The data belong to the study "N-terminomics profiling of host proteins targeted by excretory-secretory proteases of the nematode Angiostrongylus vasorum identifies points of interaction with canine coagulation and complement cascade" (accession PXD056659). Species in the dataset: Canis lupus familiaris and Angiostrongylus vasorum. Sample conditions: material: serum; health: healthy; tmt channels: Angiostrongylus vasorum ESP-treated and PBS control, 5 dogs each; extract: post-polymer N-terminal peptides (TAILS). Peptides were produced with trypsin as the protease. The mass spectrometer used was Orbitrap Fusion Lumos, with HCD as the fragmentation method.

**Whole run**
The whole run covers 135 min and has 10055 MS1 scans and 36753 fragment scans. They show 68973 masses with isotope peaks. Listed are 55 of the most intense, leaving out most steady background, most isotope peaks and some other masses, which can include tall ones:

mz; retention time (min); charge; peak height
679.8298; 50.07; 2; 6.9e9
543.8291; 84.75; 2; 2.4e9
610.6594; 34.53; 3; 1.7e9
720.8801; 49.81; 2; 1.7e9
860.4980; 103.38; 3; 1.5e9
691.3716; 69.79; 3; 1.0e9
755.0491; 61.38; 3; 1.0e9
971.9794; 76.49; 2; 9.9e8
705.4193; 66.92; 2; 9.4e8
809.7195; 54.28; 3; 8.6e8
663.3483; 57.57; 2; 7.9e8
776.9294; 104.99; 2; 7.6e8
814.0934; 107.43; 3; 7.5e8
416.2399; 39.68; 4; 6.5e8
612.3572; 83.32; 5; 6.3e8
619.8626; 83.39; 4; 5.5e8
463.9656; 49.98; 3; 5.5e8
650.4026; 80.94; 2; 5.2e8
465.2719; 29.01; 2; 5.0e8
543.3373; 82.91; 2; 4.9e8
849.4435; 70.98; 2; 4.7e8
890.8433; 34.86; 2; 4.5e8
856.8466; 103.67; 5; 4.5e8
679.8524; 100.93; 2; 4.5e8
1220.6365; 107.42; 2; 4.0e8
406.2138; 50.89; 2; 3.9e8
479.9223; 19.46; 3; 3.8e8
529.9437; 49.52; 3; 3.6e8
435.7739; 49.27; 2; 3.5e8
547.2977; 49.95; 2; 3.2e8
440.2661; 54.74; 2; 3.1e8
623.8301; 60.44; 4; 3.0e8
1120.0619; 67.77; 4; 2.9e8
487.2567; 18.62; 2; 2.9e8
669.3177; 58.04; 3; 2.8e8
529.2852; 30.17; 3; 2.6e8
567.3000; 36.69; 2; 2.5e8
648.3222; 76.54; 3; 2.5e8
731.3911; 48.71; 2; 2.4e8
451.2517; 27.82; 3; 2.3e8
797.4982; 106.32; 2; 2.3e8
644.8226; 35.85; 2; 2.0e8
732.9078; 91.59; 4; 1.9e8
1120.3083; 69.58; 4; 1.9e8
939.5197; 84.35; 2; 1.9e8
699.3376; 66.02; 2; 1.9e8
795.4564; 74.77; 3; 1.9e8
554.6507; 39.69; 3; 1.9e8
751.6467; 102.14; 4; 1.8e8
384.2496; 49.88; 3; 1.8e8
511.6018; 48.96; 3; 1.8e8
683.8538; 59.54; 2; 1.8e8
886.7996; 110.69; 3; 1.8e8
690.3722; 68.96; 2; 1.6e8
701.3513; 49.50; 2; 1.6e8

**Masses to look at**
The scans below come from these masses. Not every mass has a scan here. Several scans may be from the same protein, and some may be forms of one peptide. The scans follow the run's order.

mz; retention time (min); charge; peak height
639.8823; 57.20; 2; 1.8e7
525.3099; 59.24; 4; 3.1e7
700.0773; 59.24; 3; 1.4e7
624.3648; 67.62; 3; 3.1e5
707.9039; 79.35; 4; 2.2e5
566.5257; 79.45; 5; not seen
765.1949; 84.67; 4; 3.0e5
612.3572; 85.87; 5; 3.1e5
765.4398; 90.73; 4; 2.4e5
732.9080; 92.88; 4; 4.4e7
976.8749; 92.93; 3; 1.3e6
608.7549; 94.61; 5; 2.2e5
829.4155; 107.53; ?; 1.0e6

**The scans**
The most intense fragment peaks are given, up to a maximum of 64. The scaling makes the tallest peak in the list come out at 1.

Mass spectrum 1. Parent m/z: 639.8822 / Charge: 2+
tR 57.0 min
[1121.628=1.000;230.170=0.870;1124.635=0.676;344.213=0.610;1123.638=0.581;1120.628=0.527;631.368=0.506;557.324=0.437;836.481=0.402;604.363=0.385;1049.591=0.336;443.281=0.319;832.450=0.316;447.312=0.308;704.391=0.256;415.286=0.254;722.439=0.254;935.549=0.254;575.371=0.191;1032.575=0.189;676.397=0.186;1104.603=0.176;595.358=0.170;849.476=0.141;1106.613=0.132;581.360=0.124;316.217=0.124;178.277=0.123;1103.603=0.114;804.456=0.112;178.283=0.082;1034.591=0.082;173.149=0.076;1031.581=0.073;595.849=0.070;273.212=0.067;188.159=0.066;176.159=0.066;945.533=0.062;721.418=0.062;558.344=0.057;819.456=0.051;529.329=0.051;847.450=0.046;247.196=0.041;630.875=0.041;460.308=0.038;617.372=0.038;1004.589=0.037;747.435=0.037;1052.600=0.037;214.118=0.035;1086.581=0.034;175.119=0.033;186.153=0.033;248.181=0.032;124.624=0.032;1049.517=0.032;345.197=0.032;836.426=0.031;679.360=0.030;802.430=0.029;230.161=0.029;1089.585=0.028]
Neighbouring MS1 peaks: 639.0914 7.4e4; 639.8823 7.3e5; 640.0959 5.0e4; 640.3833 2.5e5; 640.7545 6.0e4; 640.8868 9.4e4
Ions assigned: 447.31 y2 | 575.37 y3 | 722.44 y4 | 836.48 y5 | 935.55 y6 | 344.21 b1 | 443.28 b2 | 557.32 b3 | 704.39 b4 | 832.45 b5 | 595.36 b6^2+ | 558.34 y3-NH3 | 819.46 y5-NH3 | 316.22 a1 | 415.29 a2 | 529.33 a3 | 676.40 a4 | 804.46 a5 | 630.88 prec-H2O^2+ | 631.37 prec-NH3^2+ | 747.44 internal-NFQK(tmt) | 230.17 intact tag
Rank 1: (tmt)-NVNFQK(tmt)A - confident

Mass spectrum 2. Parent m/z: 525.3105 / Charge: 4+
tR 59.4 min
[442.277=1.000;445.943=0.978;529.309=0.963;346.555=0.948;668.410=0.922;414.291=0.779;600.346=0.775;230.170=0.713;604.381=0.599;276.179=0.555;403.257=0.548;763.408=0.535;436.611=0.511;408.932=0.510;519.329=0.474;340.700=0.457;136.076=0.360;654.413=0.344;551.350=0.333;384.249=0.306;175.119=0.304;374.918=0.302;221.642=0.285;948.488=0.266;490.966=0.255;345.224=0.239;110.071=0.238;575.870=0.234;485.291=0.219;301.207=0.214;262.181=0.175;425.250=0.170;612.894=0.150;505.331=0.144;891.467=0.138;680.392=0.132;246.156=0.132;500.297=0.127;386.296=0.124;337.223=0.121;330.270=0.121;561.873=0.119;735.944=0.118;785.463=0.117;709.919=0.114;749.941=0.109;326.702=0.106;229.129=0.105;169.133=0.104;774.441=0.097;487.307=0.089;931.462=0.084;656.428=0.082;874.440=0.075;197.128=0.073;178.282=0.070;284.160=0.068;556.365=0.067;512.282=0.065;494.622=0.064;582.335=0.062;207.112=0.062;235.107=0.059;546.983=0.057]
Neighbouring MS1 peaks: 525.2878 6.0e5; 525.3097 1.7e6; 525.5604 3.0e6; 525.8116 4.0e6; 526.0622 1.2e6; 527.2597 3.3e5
Ions assigned: 175.12 y1 | 246.16 y2 | 345.22 y3 | 442.28 y4 | 221.64 y4^2+ | 529.31 y5 | 600.35 y6 | 763.41 y7 | 891.47 y8 | 948.49 y9 | 709.92 y11^2+ | 774.44 y12^2+ | 301.21 b1 | 414.29 b2 | 551.35 b3 | 276.18 b3^2+ | 680.39 b4 | 340.70 b4^2+ | 519.33 b5^2+ | 346.56 b5^3+ | 575.87 b6^2+ | 384.25 b6^3+ | 604.38 b7^2+ | 403.26 b7^3+ | 668.41 b8^2+ | 445.94 b8^3+ | 749.94 b9^2+ | 500.30 b9^3+ | 785.46 b10^2+ | 229.13 y2-NH3 | 425.25 y4-NH3 | 512.28 y5-NH3 | 582.34 y6-H2O | 874.44 y8-NH3 | 931.46 y9-NH3 | 386.30 a2 | 169.13 internal-PV-CO | 197.13 internal-PV | 207.11 internal-YA-CO | 235.11 internal-YA | 284.16 internal-SPV | 487.31 internal-EK(tmt) | 656.43 internal-K(tmt)LGQ | 110.07 H immonium | 136.08 Y immonium | 230.17 intact tag
Rank 1: (tmt)-AIHEK(tmt)LGQYASPVAR - confident

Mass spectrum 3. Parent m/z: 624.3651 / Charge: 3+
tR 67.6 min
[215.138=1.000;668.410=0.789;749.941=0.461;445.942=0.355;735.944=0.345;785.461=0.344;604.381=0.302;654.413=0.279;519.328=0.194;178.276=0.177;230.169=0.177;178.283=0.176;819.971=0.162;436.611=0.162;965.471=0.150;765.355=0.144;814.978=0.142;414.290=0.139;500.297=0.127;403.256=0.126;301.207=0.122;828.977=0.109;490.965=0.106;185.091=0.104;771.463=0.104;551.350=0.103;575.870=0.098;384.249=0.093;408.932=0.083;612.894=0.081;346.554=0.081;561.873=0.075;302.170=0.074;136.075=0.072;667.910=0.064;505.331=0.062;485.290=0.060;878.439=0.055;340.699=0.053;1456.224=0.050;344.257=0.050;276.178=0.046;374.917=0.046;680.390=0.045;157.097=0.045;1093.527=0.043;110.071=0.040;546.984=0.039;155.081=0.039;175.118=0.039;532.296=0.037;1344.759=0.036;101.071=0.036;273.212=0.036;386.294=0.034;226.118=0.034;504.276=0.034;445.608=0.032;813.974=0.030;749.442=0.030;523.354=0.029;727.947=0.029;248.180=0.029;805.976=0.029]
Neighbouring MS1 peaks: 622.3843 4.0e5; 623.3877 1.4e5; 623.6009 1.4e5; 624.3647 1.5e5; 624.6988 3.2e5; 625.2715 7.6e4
Compared with scan 2, this peptide measures about 227.14 Da lighter. Shared peaks include scan 2's b4, b4^2+, b5^2+, b6^2+, b7^2+, b8^2+, b9^2+ and b10^2+. Shifted by that mass: scan 2's y4 to 215.14 (y2 here), y5 to 302.17 (y3 here).
Ions assigned: 215.14 y2 | 302.17 y3 | 301.21 b1 | 414.29 b2 | 551.35 b3 | 276.18 b3^2+ | 680.39 b4 | 340.70 b4^2+ | 519.33 b5^2+ | 575.87 b6^2+ | 604.38 b7^2+ | 668.41 b8^2+ | 749.94 b9^2+ | 785.46 b10^2+ | 828.98 b11^2+ | 819.97 b11-H2O^2+ | 273.21 a1 | 386.29 a2 | 523.35 a3 | 157.10 internal-SP-CO | 185.09 internal-SP | 101.07 Q immonium | 110.07 H immonium | 136.08 Y immonium | 230.17 intact tag
Rank 1: (tmt)-AIHEK(tmt)LGQYASPV - confident

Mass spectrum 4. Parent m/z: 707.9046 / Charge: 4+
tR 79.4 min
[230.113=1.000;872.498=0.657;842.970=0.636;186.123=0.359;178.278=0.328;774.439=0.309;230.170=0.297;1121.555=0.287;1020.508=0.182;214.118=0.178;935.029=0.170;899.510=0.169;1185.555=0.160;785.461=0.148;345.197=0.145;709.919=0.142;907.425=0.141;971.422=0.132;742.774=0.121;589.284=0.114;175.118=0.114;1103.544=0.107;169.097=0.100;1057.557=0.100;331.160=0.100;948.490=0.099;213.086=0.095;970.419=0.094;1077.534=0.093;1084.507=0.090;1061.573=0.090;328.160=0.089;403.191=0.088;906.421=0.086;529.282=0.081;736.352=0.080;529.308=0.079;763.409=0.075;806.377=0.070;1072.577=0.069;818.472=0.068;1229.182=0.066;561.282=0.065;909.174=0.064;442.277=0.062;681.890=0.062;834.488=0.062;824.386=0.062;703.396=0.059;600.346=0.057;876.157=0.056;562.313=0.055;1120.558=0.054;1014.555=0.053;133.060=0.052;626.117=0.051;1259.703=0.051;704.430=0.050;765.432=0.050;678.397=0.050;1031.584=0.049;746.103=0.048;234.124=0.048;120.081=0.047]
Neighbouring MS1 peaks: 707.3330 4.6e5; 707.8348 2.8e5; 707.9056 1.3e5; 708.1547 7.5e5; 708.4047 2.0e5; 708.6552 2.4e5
Against scan 2, the neutral mass is about 730.38 Da heavier. Shared peaks include scan 2's y1, y4, y5, y6, y7, y9, y11^2+ and y12^2+. Moved by the same mass: scan 2's b1 to 1031.58 (b7 here).
Ions assigned: 175.12 y1 | 442.28 y4 | 529.31 y5 | 600.35 y6 | 763.41 y7 | 948.49 y9 | 1061.57 y10 | 709.92 y11^2+ | 774.44 y12^2+ | 842.97 y13^2+ | 562.31 y13^3+ | 899.51 y14^2+ | 935.03 y15^2+ | 742.77 y16^3+ | 785.46 y17^3+ | 834.49 y18^3+ | 626.12 y18^4+ | 872.50 y19^3+ | 214.12 b2 | 328.16 b3 | 1031.58 b7 | 765.43 y12-H2O^2+ | 1014.56 b7-NH3 | 186.12 a2 | 703.40 prec-H2O^4+ | 704.43 internal-FQK(tmt)A | 120.08 F immonium | 230.17 intact tag
Rank 1: NVNFQK(tmt)AIHEK(tmt)LGQYASPVAR - confident

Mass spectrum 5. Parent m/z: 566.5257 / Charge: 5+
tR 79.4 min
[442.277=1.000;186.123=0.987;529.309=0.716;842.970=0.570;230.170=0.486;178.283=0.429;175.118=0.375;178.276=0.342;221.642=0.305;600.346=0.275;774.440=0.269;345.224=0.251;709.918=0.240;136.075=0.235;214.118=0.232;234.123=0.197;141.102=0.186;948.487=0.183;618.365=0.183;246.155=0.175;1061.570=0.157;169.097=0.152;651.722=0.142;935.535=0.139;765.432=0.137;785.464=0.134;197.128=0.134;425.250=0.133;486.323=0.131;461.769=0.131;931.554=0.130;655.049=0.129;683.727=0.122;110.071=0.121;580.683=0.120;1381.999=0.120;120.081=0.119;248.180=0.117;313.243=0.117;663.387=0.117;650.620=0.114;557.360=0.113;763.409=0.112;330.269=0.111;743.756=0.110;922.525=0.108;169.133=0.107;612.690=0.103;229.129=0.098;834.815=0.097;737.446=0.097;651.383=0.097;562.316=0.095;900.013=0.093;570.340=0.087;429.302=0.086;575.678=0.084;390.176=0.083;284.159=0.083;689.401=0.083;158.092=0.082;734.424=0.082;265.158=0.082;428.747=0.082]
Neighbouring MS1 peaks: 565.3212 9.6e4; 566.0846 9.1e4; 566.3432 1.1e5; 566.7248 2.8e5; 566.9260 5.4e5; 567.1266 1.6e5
The same neutral mass as scan 4, at another charge and at about the same time. Shared peaks include scan 4's y7, y9, y10, y11^2+, y12^2+, y13^2+, y13^3+ and y17^3+.
Ions assigned: 175.12 y1 | 246.16 y2 | 345.22 y3 | 442.28 y4 | 221.64 y4^2+ | 529.31 y5 | 265.16 y5^2+ | 600.35 y6 | 763.41 y7 | 948.49 y9 | 1061.57 y10 | 709.92 y11^2+ | 774.44 y12^2+ | 842.97 y13^2+ | 562.32 y13^3+ | 785.46 y17^3+ | 214.12 b2 | 689.40 b14^3+ | 743.76 b15^3+ | 158.09 y1-NH3 | 229.13 y2-NH3 | 425.25 y4-NH3 | 765.43 y12-H2O^2+ | 186.12 a2 | 169.13 internal-PV-CO | 197.13 internal-PV | 284.16 internal-SPV | 390.18 internal-NFQ | 429.30 internal-K(tmt)A | 486.32 internal-QK(tmt) | 557.36 internal-QK(tmt)A | 737.45 internal-IHEK(tmt) | 110.07 H immonium | 120.08 F immonium | 136.08 Y immonium | 230.17 intact tag
Rank 1: NVNFQK(tmt)AIHEK(tmt)LGQYASPVAR - confident

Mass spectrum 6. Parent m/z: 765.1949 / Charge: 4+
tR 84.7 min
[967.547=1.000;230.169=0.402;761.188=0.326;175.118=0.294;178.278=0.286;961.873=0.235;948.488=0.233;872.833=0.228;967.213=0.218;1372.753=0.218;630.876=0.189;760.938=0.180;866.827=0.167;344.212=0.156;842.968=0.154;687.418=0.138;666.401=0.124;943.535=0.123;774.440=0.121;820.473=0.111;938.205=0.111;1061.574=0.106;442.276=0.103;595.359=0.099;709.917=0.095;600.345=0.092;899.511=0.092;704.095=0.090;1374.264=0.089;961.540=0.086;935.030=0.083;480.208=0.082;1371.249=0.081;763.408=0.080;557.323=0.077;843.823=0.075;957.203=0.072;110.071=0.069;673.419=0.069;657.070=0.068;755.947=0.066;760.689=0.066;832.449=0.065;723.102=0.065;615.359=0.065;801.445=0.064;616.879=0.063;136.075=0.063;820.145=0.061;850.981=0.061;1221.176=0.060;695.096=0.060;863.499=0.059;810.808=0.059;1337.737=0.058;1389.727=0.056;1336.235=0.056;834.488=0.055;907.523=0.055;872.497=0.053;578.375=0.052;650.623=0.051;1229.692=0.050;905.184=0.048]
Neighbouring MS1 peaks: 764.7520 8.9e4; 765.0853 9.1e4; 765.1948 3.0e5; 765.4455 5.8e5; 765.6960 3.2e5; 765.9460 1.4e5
Compared with scan 5, the neutral mass is about 229.16 Da heavier. Recurring here: scan 5's y4, y6, y7, y9, y10, y11^2+, y12^2+ and y13^2+. Shifted by that mass, divided by the ion's charge: scan 5's b15^3+ to 820.15.
Ions assigned: 175.12 y1 | 442.28 y4 | 600.35 y6 | 763.41 y7 | 948.49 y9 | 1061.57 y10 | 709.92 y11^2+ | 774.44 y12^2+ | 842.97 y13^2+ | 899.51 y14^2+ | 935.03 y15^2+ | 834.49 y18^3+ | 872.50 y19^3+ | 344.21 b1 | 557.32 b3 | 832.45 b5 | 595.36 b6^2+ | 630.88 b7^2+ | 687.42 b8^2+ | 755.95 b9^2+ | 820.47 b10^2+ | 666.40 b11^3+ | 704.10 b12^3+ | 723.10 b13^3+ | 820.15 b15^3+ | 843.82 b16^3+ | 872.83 b17^3+ | 905.18 b18^3+ | 938.21 b19^3+ | 760.69 prec-H2O^4+ | 760.94 prec-NH3^4+ | 110.07 H immonium | 136.08 Y immonium | 230.17 intact tag | 761.19 prec-NH3^4+ M+1
Rank 1: (tmt)-NVNFQK(tmt)AIHEK(tmt)LGQYASPVAR - confident

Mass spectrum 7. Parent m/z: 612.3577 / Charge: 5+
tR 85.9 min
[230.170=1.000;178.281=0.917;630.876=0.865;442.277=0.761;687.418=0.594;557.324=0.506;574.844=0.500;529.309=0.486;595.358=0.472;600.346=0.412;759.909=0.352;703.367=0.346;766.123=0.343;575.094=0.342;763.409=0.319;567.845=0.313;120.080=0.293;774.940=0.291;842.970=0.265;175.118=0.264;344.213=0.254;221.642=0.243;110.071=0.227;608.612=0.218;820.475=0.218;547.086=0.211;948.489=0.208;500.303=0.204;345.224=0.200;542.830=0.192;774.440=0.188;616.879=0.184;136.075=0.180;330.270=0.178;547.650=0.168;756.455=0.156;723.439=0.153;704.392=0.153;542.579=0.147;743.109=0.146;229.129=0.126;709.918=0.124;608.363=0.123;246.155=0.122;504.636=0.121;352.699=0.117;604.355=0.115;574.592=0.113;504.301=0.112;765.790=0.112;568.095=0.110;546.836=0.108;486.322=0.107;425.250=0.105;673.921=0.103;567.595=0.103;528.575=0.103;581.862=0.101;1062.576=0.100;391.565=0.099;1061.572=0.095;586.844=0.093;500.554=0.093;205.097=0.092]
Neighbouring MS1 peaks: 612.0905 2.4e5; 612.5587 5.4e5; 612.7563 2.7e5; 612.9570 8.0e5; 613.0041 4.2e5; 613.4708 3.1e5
Same neutral mass as scan 6, at another charge. The peaks in common include scan 6's y4, y6, y7, y9, y10, y11^2+, y12^2+ and y13^2+.
Ions assigned: 175.12 y1 | 246.16 y2 | 345.22 y3 | 442.28 y4 | 221.64 y4^2+ | 529.31 y5 | 600.35 y6 | 763.41 y7 | 948.49 y9 | 1061.57 y10 | 709.92 y11^2+ | 774.44 y12^2+ | 842.97 y13^2+ | 344.21 b1 | 557.32 b3 | 704.39 b4 | 595.36 b6^2+ | 630.88 b7^2+ | 687.42 b8^2+ | 504.30 b9^3+ | 820.48 b10^2+ | 765.79 b14^3+ | 229.13 y2-NH3 | 425.25 y4-NH3 | 586.84 b6-NH3^2+ | 486.32 internal-QK(tmt) | 110.07 H immonium | 120.08 F immonium | 136.08 Y immonium | 230.17 intact tag | 504.64 b9^3+ M+1 | 774.94 y12^2+ M+1 | 1062.58 y10 M+1
Rank 1: (tmt)-NVNFQK(tmt)AIHEK(tmt)LGQYASPVAR - confident

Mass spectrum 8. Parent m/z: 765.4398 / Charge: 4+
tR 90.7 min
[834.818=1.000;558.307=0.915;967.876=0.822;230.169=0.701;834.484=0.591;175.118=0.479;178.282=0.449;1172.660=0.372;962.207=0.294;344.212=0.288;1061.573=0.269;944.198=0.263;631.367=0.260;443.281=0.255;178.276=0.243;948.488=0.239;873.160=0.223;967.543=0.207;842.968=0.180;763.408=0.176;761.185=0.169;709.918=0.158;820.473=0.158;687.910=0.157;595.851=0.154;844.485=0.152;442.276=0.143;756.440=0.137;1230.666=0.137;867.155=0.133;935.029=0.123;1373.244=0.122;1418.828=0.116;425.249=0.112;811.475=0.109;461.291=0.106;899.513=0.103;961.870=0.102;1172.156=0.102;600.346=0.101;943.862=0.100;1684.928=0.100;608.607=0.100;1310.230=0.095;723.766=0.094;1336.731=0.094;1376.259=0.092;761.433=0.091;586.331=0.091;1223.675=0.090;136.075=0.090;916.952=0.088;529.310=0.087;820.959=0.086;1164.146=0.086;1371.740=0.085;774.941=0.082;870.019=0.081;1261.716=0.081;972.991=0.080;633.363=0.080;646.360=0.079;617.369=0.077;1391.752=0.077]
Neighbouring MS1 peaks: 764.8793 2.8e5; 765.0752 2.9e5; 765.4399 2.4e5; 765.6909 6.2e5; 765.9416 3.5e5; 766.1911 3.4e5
Against scan 7, the neutral mass is about 0.98 Da heavier. Recurring here: that scan's y4, y5, y6, y7, y9, y10, y11^2+ and y13^2+. Moved by the same mass, divided by the ion's charge: that scan's b3 to 558.31, b6^2+ to 595.85, b7^2+ to 631.37, b8^2+ to 687.91, b10^2+ to 820.96.
Ions assigned: 175.12 y1 | 442.28 y4 | 529.31 y5 | 600.35 y6 | 763.41 y7 | 948.49 y9 | 1061.57 y10 | 1418.83 y11 | 709.92 y11^2+ | 1684.93 y13 | 842.97 y13^2+ | 899.51 y14^2+ | 935.03 y15^2+ | 834.48 y18^3+ | 344.21 b1 | 443.28 b2 | 558.31 b3 | 595.85 b6^2+ | 631.37 b7^2+ | 687.91 b8^2+ | 756.44 b9^2+ | 820.96 b10^2+ | 820.47 b15^3+ | 873.16 b17^3+ | 962.21 b20^3+ | 425.25 y4-NH3 | 761.19 prec-NH3^4+ | 136.08 Y immonium | 230.17 intact tag | 761.43 prec-NH3^4+ M+1 | 834.82 y18^3+ M+1
Rank 1: (tmt)-NVN(deam)FQK(tmt)AIHEK(tmt)LGQYASPVAR - confident

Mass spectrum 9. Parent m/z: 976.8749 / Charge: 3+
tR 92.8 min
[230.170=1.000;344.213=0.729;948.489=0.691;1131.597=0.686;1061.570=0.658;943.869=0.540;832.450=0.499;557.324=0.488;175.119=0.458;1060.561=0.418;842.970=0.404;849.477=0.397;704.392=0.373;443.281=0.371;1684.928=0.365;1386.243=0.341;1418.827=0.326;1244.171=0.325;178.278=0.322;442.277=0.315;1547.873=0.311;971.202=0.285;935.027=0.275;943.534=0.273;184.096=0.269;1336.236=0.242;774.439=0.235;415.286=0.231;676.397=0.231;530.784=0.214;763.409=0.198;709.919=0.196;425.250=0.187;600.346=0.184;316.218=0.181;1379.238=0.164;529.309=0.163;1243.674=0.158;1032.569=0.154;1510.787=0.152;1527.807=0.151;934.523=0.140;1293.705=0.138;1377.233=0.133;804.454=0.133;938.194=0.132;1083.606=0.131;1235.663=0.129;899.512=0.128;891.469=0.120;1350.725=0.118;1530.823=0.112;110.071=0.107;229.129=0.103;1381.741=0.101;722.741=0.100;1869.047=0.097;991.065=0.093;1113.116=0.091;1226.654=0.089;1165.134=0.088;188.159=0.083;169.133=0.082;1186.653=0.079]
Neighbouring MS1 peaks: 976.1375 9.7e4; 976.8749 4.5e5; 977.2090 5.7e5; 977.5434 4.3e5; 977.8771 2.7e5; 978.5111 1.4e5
Relative to scan 5, the neutral mass is about 100.01 Da heavier. Shared peaks include scan 5's y5, y6, y7, y9, y10, y11^2+, y12^2+ and y13^2+.
Ions assigned: 175.12 y1 | 442.28 y4 | 529.31 y5 | 600.35 y6 | 763.41 y7 | 891.47 y8 | 948.49 y9 | 1061.57 y10 | 1418.83 y11 | 709.92 y11^2+ | 1547.87 y12 | 774.44 y12^2+ | 1684.93 y13 | 842.97 y13^2+ | 899.51 y14^2+ | 1869.05 y15 | 935.03 y15^2+ | 1113.12 y17^2+ | 1186.65 y18^2+ | 1243.67 y19^2+ | 344.21 b1 | 443.28 b2 | 557.32 b3 | 704.39 b4 | 832.45 b5 | 1060.56 b6 | 530.78 b6^2+ | 1131.60 b7 | 1381.74 b9 | 1510.79 b10 | 934.52 b11^2+ | 991.07 b12^2+ | 1083.61 b14^2+ | 1165.13 b15^2+ | 1244.17 b17^2+ | 229.13 y2-NH3 | 425.25 y4-NH3 | 1235.66 b17-NH3^2+ | 316.22 a1 | 415.29 a2 | 676.40 a4 | 804.45 a5 | 1032.57 a6 | 971.20 prec-NH3^3+ | 110.07 H immonium | 230.17 intact tag
Rank 1: (tmt)-NVNFQK(succ)AIHEK(tmt)LGQYASPVAR - probable

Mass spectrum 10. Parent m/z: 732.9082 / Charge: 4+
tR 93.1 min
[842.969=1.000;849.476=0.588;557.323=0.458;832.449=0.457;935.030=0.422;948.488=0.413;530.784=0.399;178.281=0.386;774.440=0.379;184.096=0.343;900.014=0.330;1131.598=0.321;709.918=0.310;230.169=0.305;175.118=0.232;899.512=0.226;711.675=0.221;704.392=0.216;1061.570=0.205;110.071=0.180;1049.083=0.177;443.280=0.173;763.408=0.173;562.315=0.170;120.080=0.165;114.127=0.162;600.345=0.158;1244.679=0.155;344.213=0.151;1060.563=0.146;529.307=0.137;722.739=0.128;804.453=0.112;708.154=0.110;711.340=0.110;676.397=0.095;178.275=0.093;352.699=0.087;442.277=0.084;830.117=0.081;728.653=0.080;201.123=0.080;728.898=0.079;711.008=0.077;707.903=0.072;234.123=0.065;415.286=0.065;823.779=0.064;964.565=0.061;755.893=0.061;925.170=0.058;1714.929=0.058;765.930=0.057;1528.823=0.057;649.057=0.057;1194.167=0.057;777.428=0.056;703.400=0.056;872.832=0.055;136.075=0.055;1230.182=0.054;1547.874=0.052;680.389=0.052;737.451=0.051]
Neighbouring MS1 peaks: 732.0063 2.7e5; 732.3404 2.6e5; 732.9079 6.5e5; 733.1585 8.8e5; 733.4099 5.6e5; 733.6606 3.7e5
Same neutral mass as scan 9, in a different charge state and at about the same time. Shared peaks include that scan's y9, y10, y11^2+, y12, y12^2+, y13^2+, y14^2+ and y15^2+.
Ions assigned: 175.12 y1 | 442.28 y4 | 529.31 y5 | 600.35 y6 | 763.41 y7 | 948.49 y9 | 1061.57 y10 | 709.92 y11^2+ | 1547.87 y12 | 774.44 y12^2+ | 842.97 y13^2+ | 562.32 y13^3+ | 899.51 y14^2+ | 935.03 y15^2+ | 1049.08 y16^2+ | 344.21 b1 | 443.28 b2 | 557.32 b3 | 704.39 b4 | 832.45 b5 | 1060.56 b6 | 530.78 b6^2+ | 1131.60 b7 | 1244.68 b8 | 755.89 b10^2+ | 722.74 b14^3+ | 765.93 y12-NH3^2+ | 415.29 a2 | 676.40 a4 | 804.45 a5 | 728.65 prec-NH3^4+ | 737.45 internal-IHEK(tmt) | 110.07 H immonium | 120.08 F immonium | 136.08 Y immonium | 230.17 intact tag | 728.90 prec-NH3^4+ M+1 | 900.01 y14^2+ M+1
Rank 1: (tmt)-NVNFQK(succ)AIHEK(tmt)LGQYASPVAR - probable

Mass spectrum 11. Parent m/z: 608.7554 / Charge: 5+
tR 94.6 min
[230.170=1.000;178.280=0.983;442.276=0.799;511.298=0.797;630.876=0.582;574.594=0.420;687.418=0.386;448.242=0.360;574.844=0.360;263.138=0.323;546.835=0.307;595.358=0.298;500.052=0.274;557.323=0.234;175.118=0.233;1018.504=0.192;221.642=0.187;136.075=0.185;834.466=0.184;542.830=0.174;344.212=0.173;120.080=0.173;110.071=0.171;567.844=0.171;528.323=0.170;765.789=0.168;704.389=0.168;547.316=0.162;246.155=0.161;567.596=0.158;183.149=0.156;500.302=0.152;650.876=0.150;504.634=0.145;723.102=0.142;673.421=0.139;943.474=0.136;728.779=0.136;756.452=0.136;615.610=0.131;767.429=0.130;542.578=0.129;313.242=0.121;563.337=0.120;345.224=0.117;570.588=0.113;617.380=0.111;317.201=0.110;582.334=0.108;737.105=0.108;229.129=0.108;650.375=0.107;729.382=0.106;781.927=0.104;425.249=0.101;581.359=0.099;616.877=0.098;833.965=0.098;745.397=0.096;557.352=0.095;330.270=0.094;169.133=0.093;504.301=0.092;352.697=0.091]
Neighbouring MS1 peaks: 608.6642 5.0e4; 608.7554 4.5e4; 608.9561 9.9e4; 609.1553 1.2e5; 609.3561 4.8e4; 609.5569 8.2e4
Relative to scan 6, this peptide measures about 18.01 Da lighter. The peaks in common include scan 6's b1, b3, b6^2+, b7^2+, b8^2+, b13^3+, y1 and y4. Moved by the same mass, divided by the ion's charge: scan 6's y6 to 582.33, y7 to 745.40, y13^2+ to 833.97.
Ions assigned: 175.12 y1 | 246.16 y2 | 345.22 y3 | 442.28 y4 | 221.64 y4^2+ | 511.30 y5 | 582.33 y6 | 745.40 y7 | 833.97 y13^2+ | 344.21 b1 | 557.32 b3 | 704.39 b4 | 595.36 b6^2+ | 630.88 b7^2+ | 687.42 b8^2+ | 504.30 b9^3+ | 547.32 b10^3+ | 723.10 b13^3+ | 765.79 b14^3+ | 229.13 y2-NH3 | 425.25 y4-NH3 | 110.07 H immonium | 120.08 F immonium | 136.08 Y immonium | 230.17 intact tag | 504.63 b9^3+ M+1 | 834.47 y13^2+ M+1
Rank 1: (tmt)-NVNFQK(tmt)AIHEK(tmt)LGQYAS(-h2o)PVAR - probable

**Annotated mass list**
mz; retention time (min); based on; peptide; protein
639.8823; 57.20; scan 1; (tmt)-NVNFQK(tmt)A; C4a anaphylatoxin (A0A8P0PB17)
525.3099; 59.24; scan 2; (tmt)-AIHEK(tmt)LGQYASPVAR; C4a anaphylatoxin (A0A8P0PB17)
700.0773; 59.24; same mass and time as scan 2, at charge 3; (tmt)-AIHEK(tmt)LGQYASPVAR; C4a anaphylatoxin (A0A8P0PB17)
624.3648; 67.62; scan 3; (tmt)-AIHEK(tmt)LGQYASPV; C4a anaphylatoxin (A0A8P0PB17)
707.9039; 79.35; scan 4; NVNFQK(tmt)AIHEK(tmt)LGQYASPVAR; C4a anaphylatoxin (A0A8P0PB17)
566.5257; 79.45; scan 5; NVNFQK(tmt)AIHEK(tmt)LGQYASPVAR; C4a anaphylatoxin (A0A8P0PB17)
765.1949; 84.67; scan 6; (tmt)-NVNFQK(tmt)AIHEK(tmt)LGQYASPVAR; C4a anaphylatoxin (A0A8P0PB17)
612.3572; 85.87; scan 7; (tmt)-NVNFQK(tmt)AIHEK(tmt)LGQYASPVAR; C4a anaphylatoxin (A0A8P0PB17)
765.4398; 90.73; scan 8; (tmt)-NVN(deam)FQK(tmt)AIHEK(tmt)LGQYASPVAR; C4a anaphylatoxin (A0A8P0PB17)
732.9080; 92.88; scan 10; (tmt)-NVNFQK(succ)AIHEK(tmt)LGQYASPVAR; C4a anaphylatoxin (A0A8P0PB17)
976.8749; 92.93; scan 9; (tmt)-NVNFQK(succ)AIHEK(tmt)LGQYASPVAR; C4a anaphylatoxin (A0A8P0PB17)
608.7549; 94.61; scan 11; (tmt)-NVNFQK(tmt)AIHEK(tmt)LGQYAS(-h2o)PVAR; C4a anaphylatoxin (A0A8P0PB17)
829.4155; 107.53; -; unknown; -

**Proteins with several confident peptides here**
- Scans 1, 2, 3, 4, 5, 6, 7, 8, 9, 10 and 11: 4 peptides of C4a anaphylatoxin (LOC481722, A0A8P0PB17, Canis lupus). These scans cover residues 834-854 of its 1898 residues.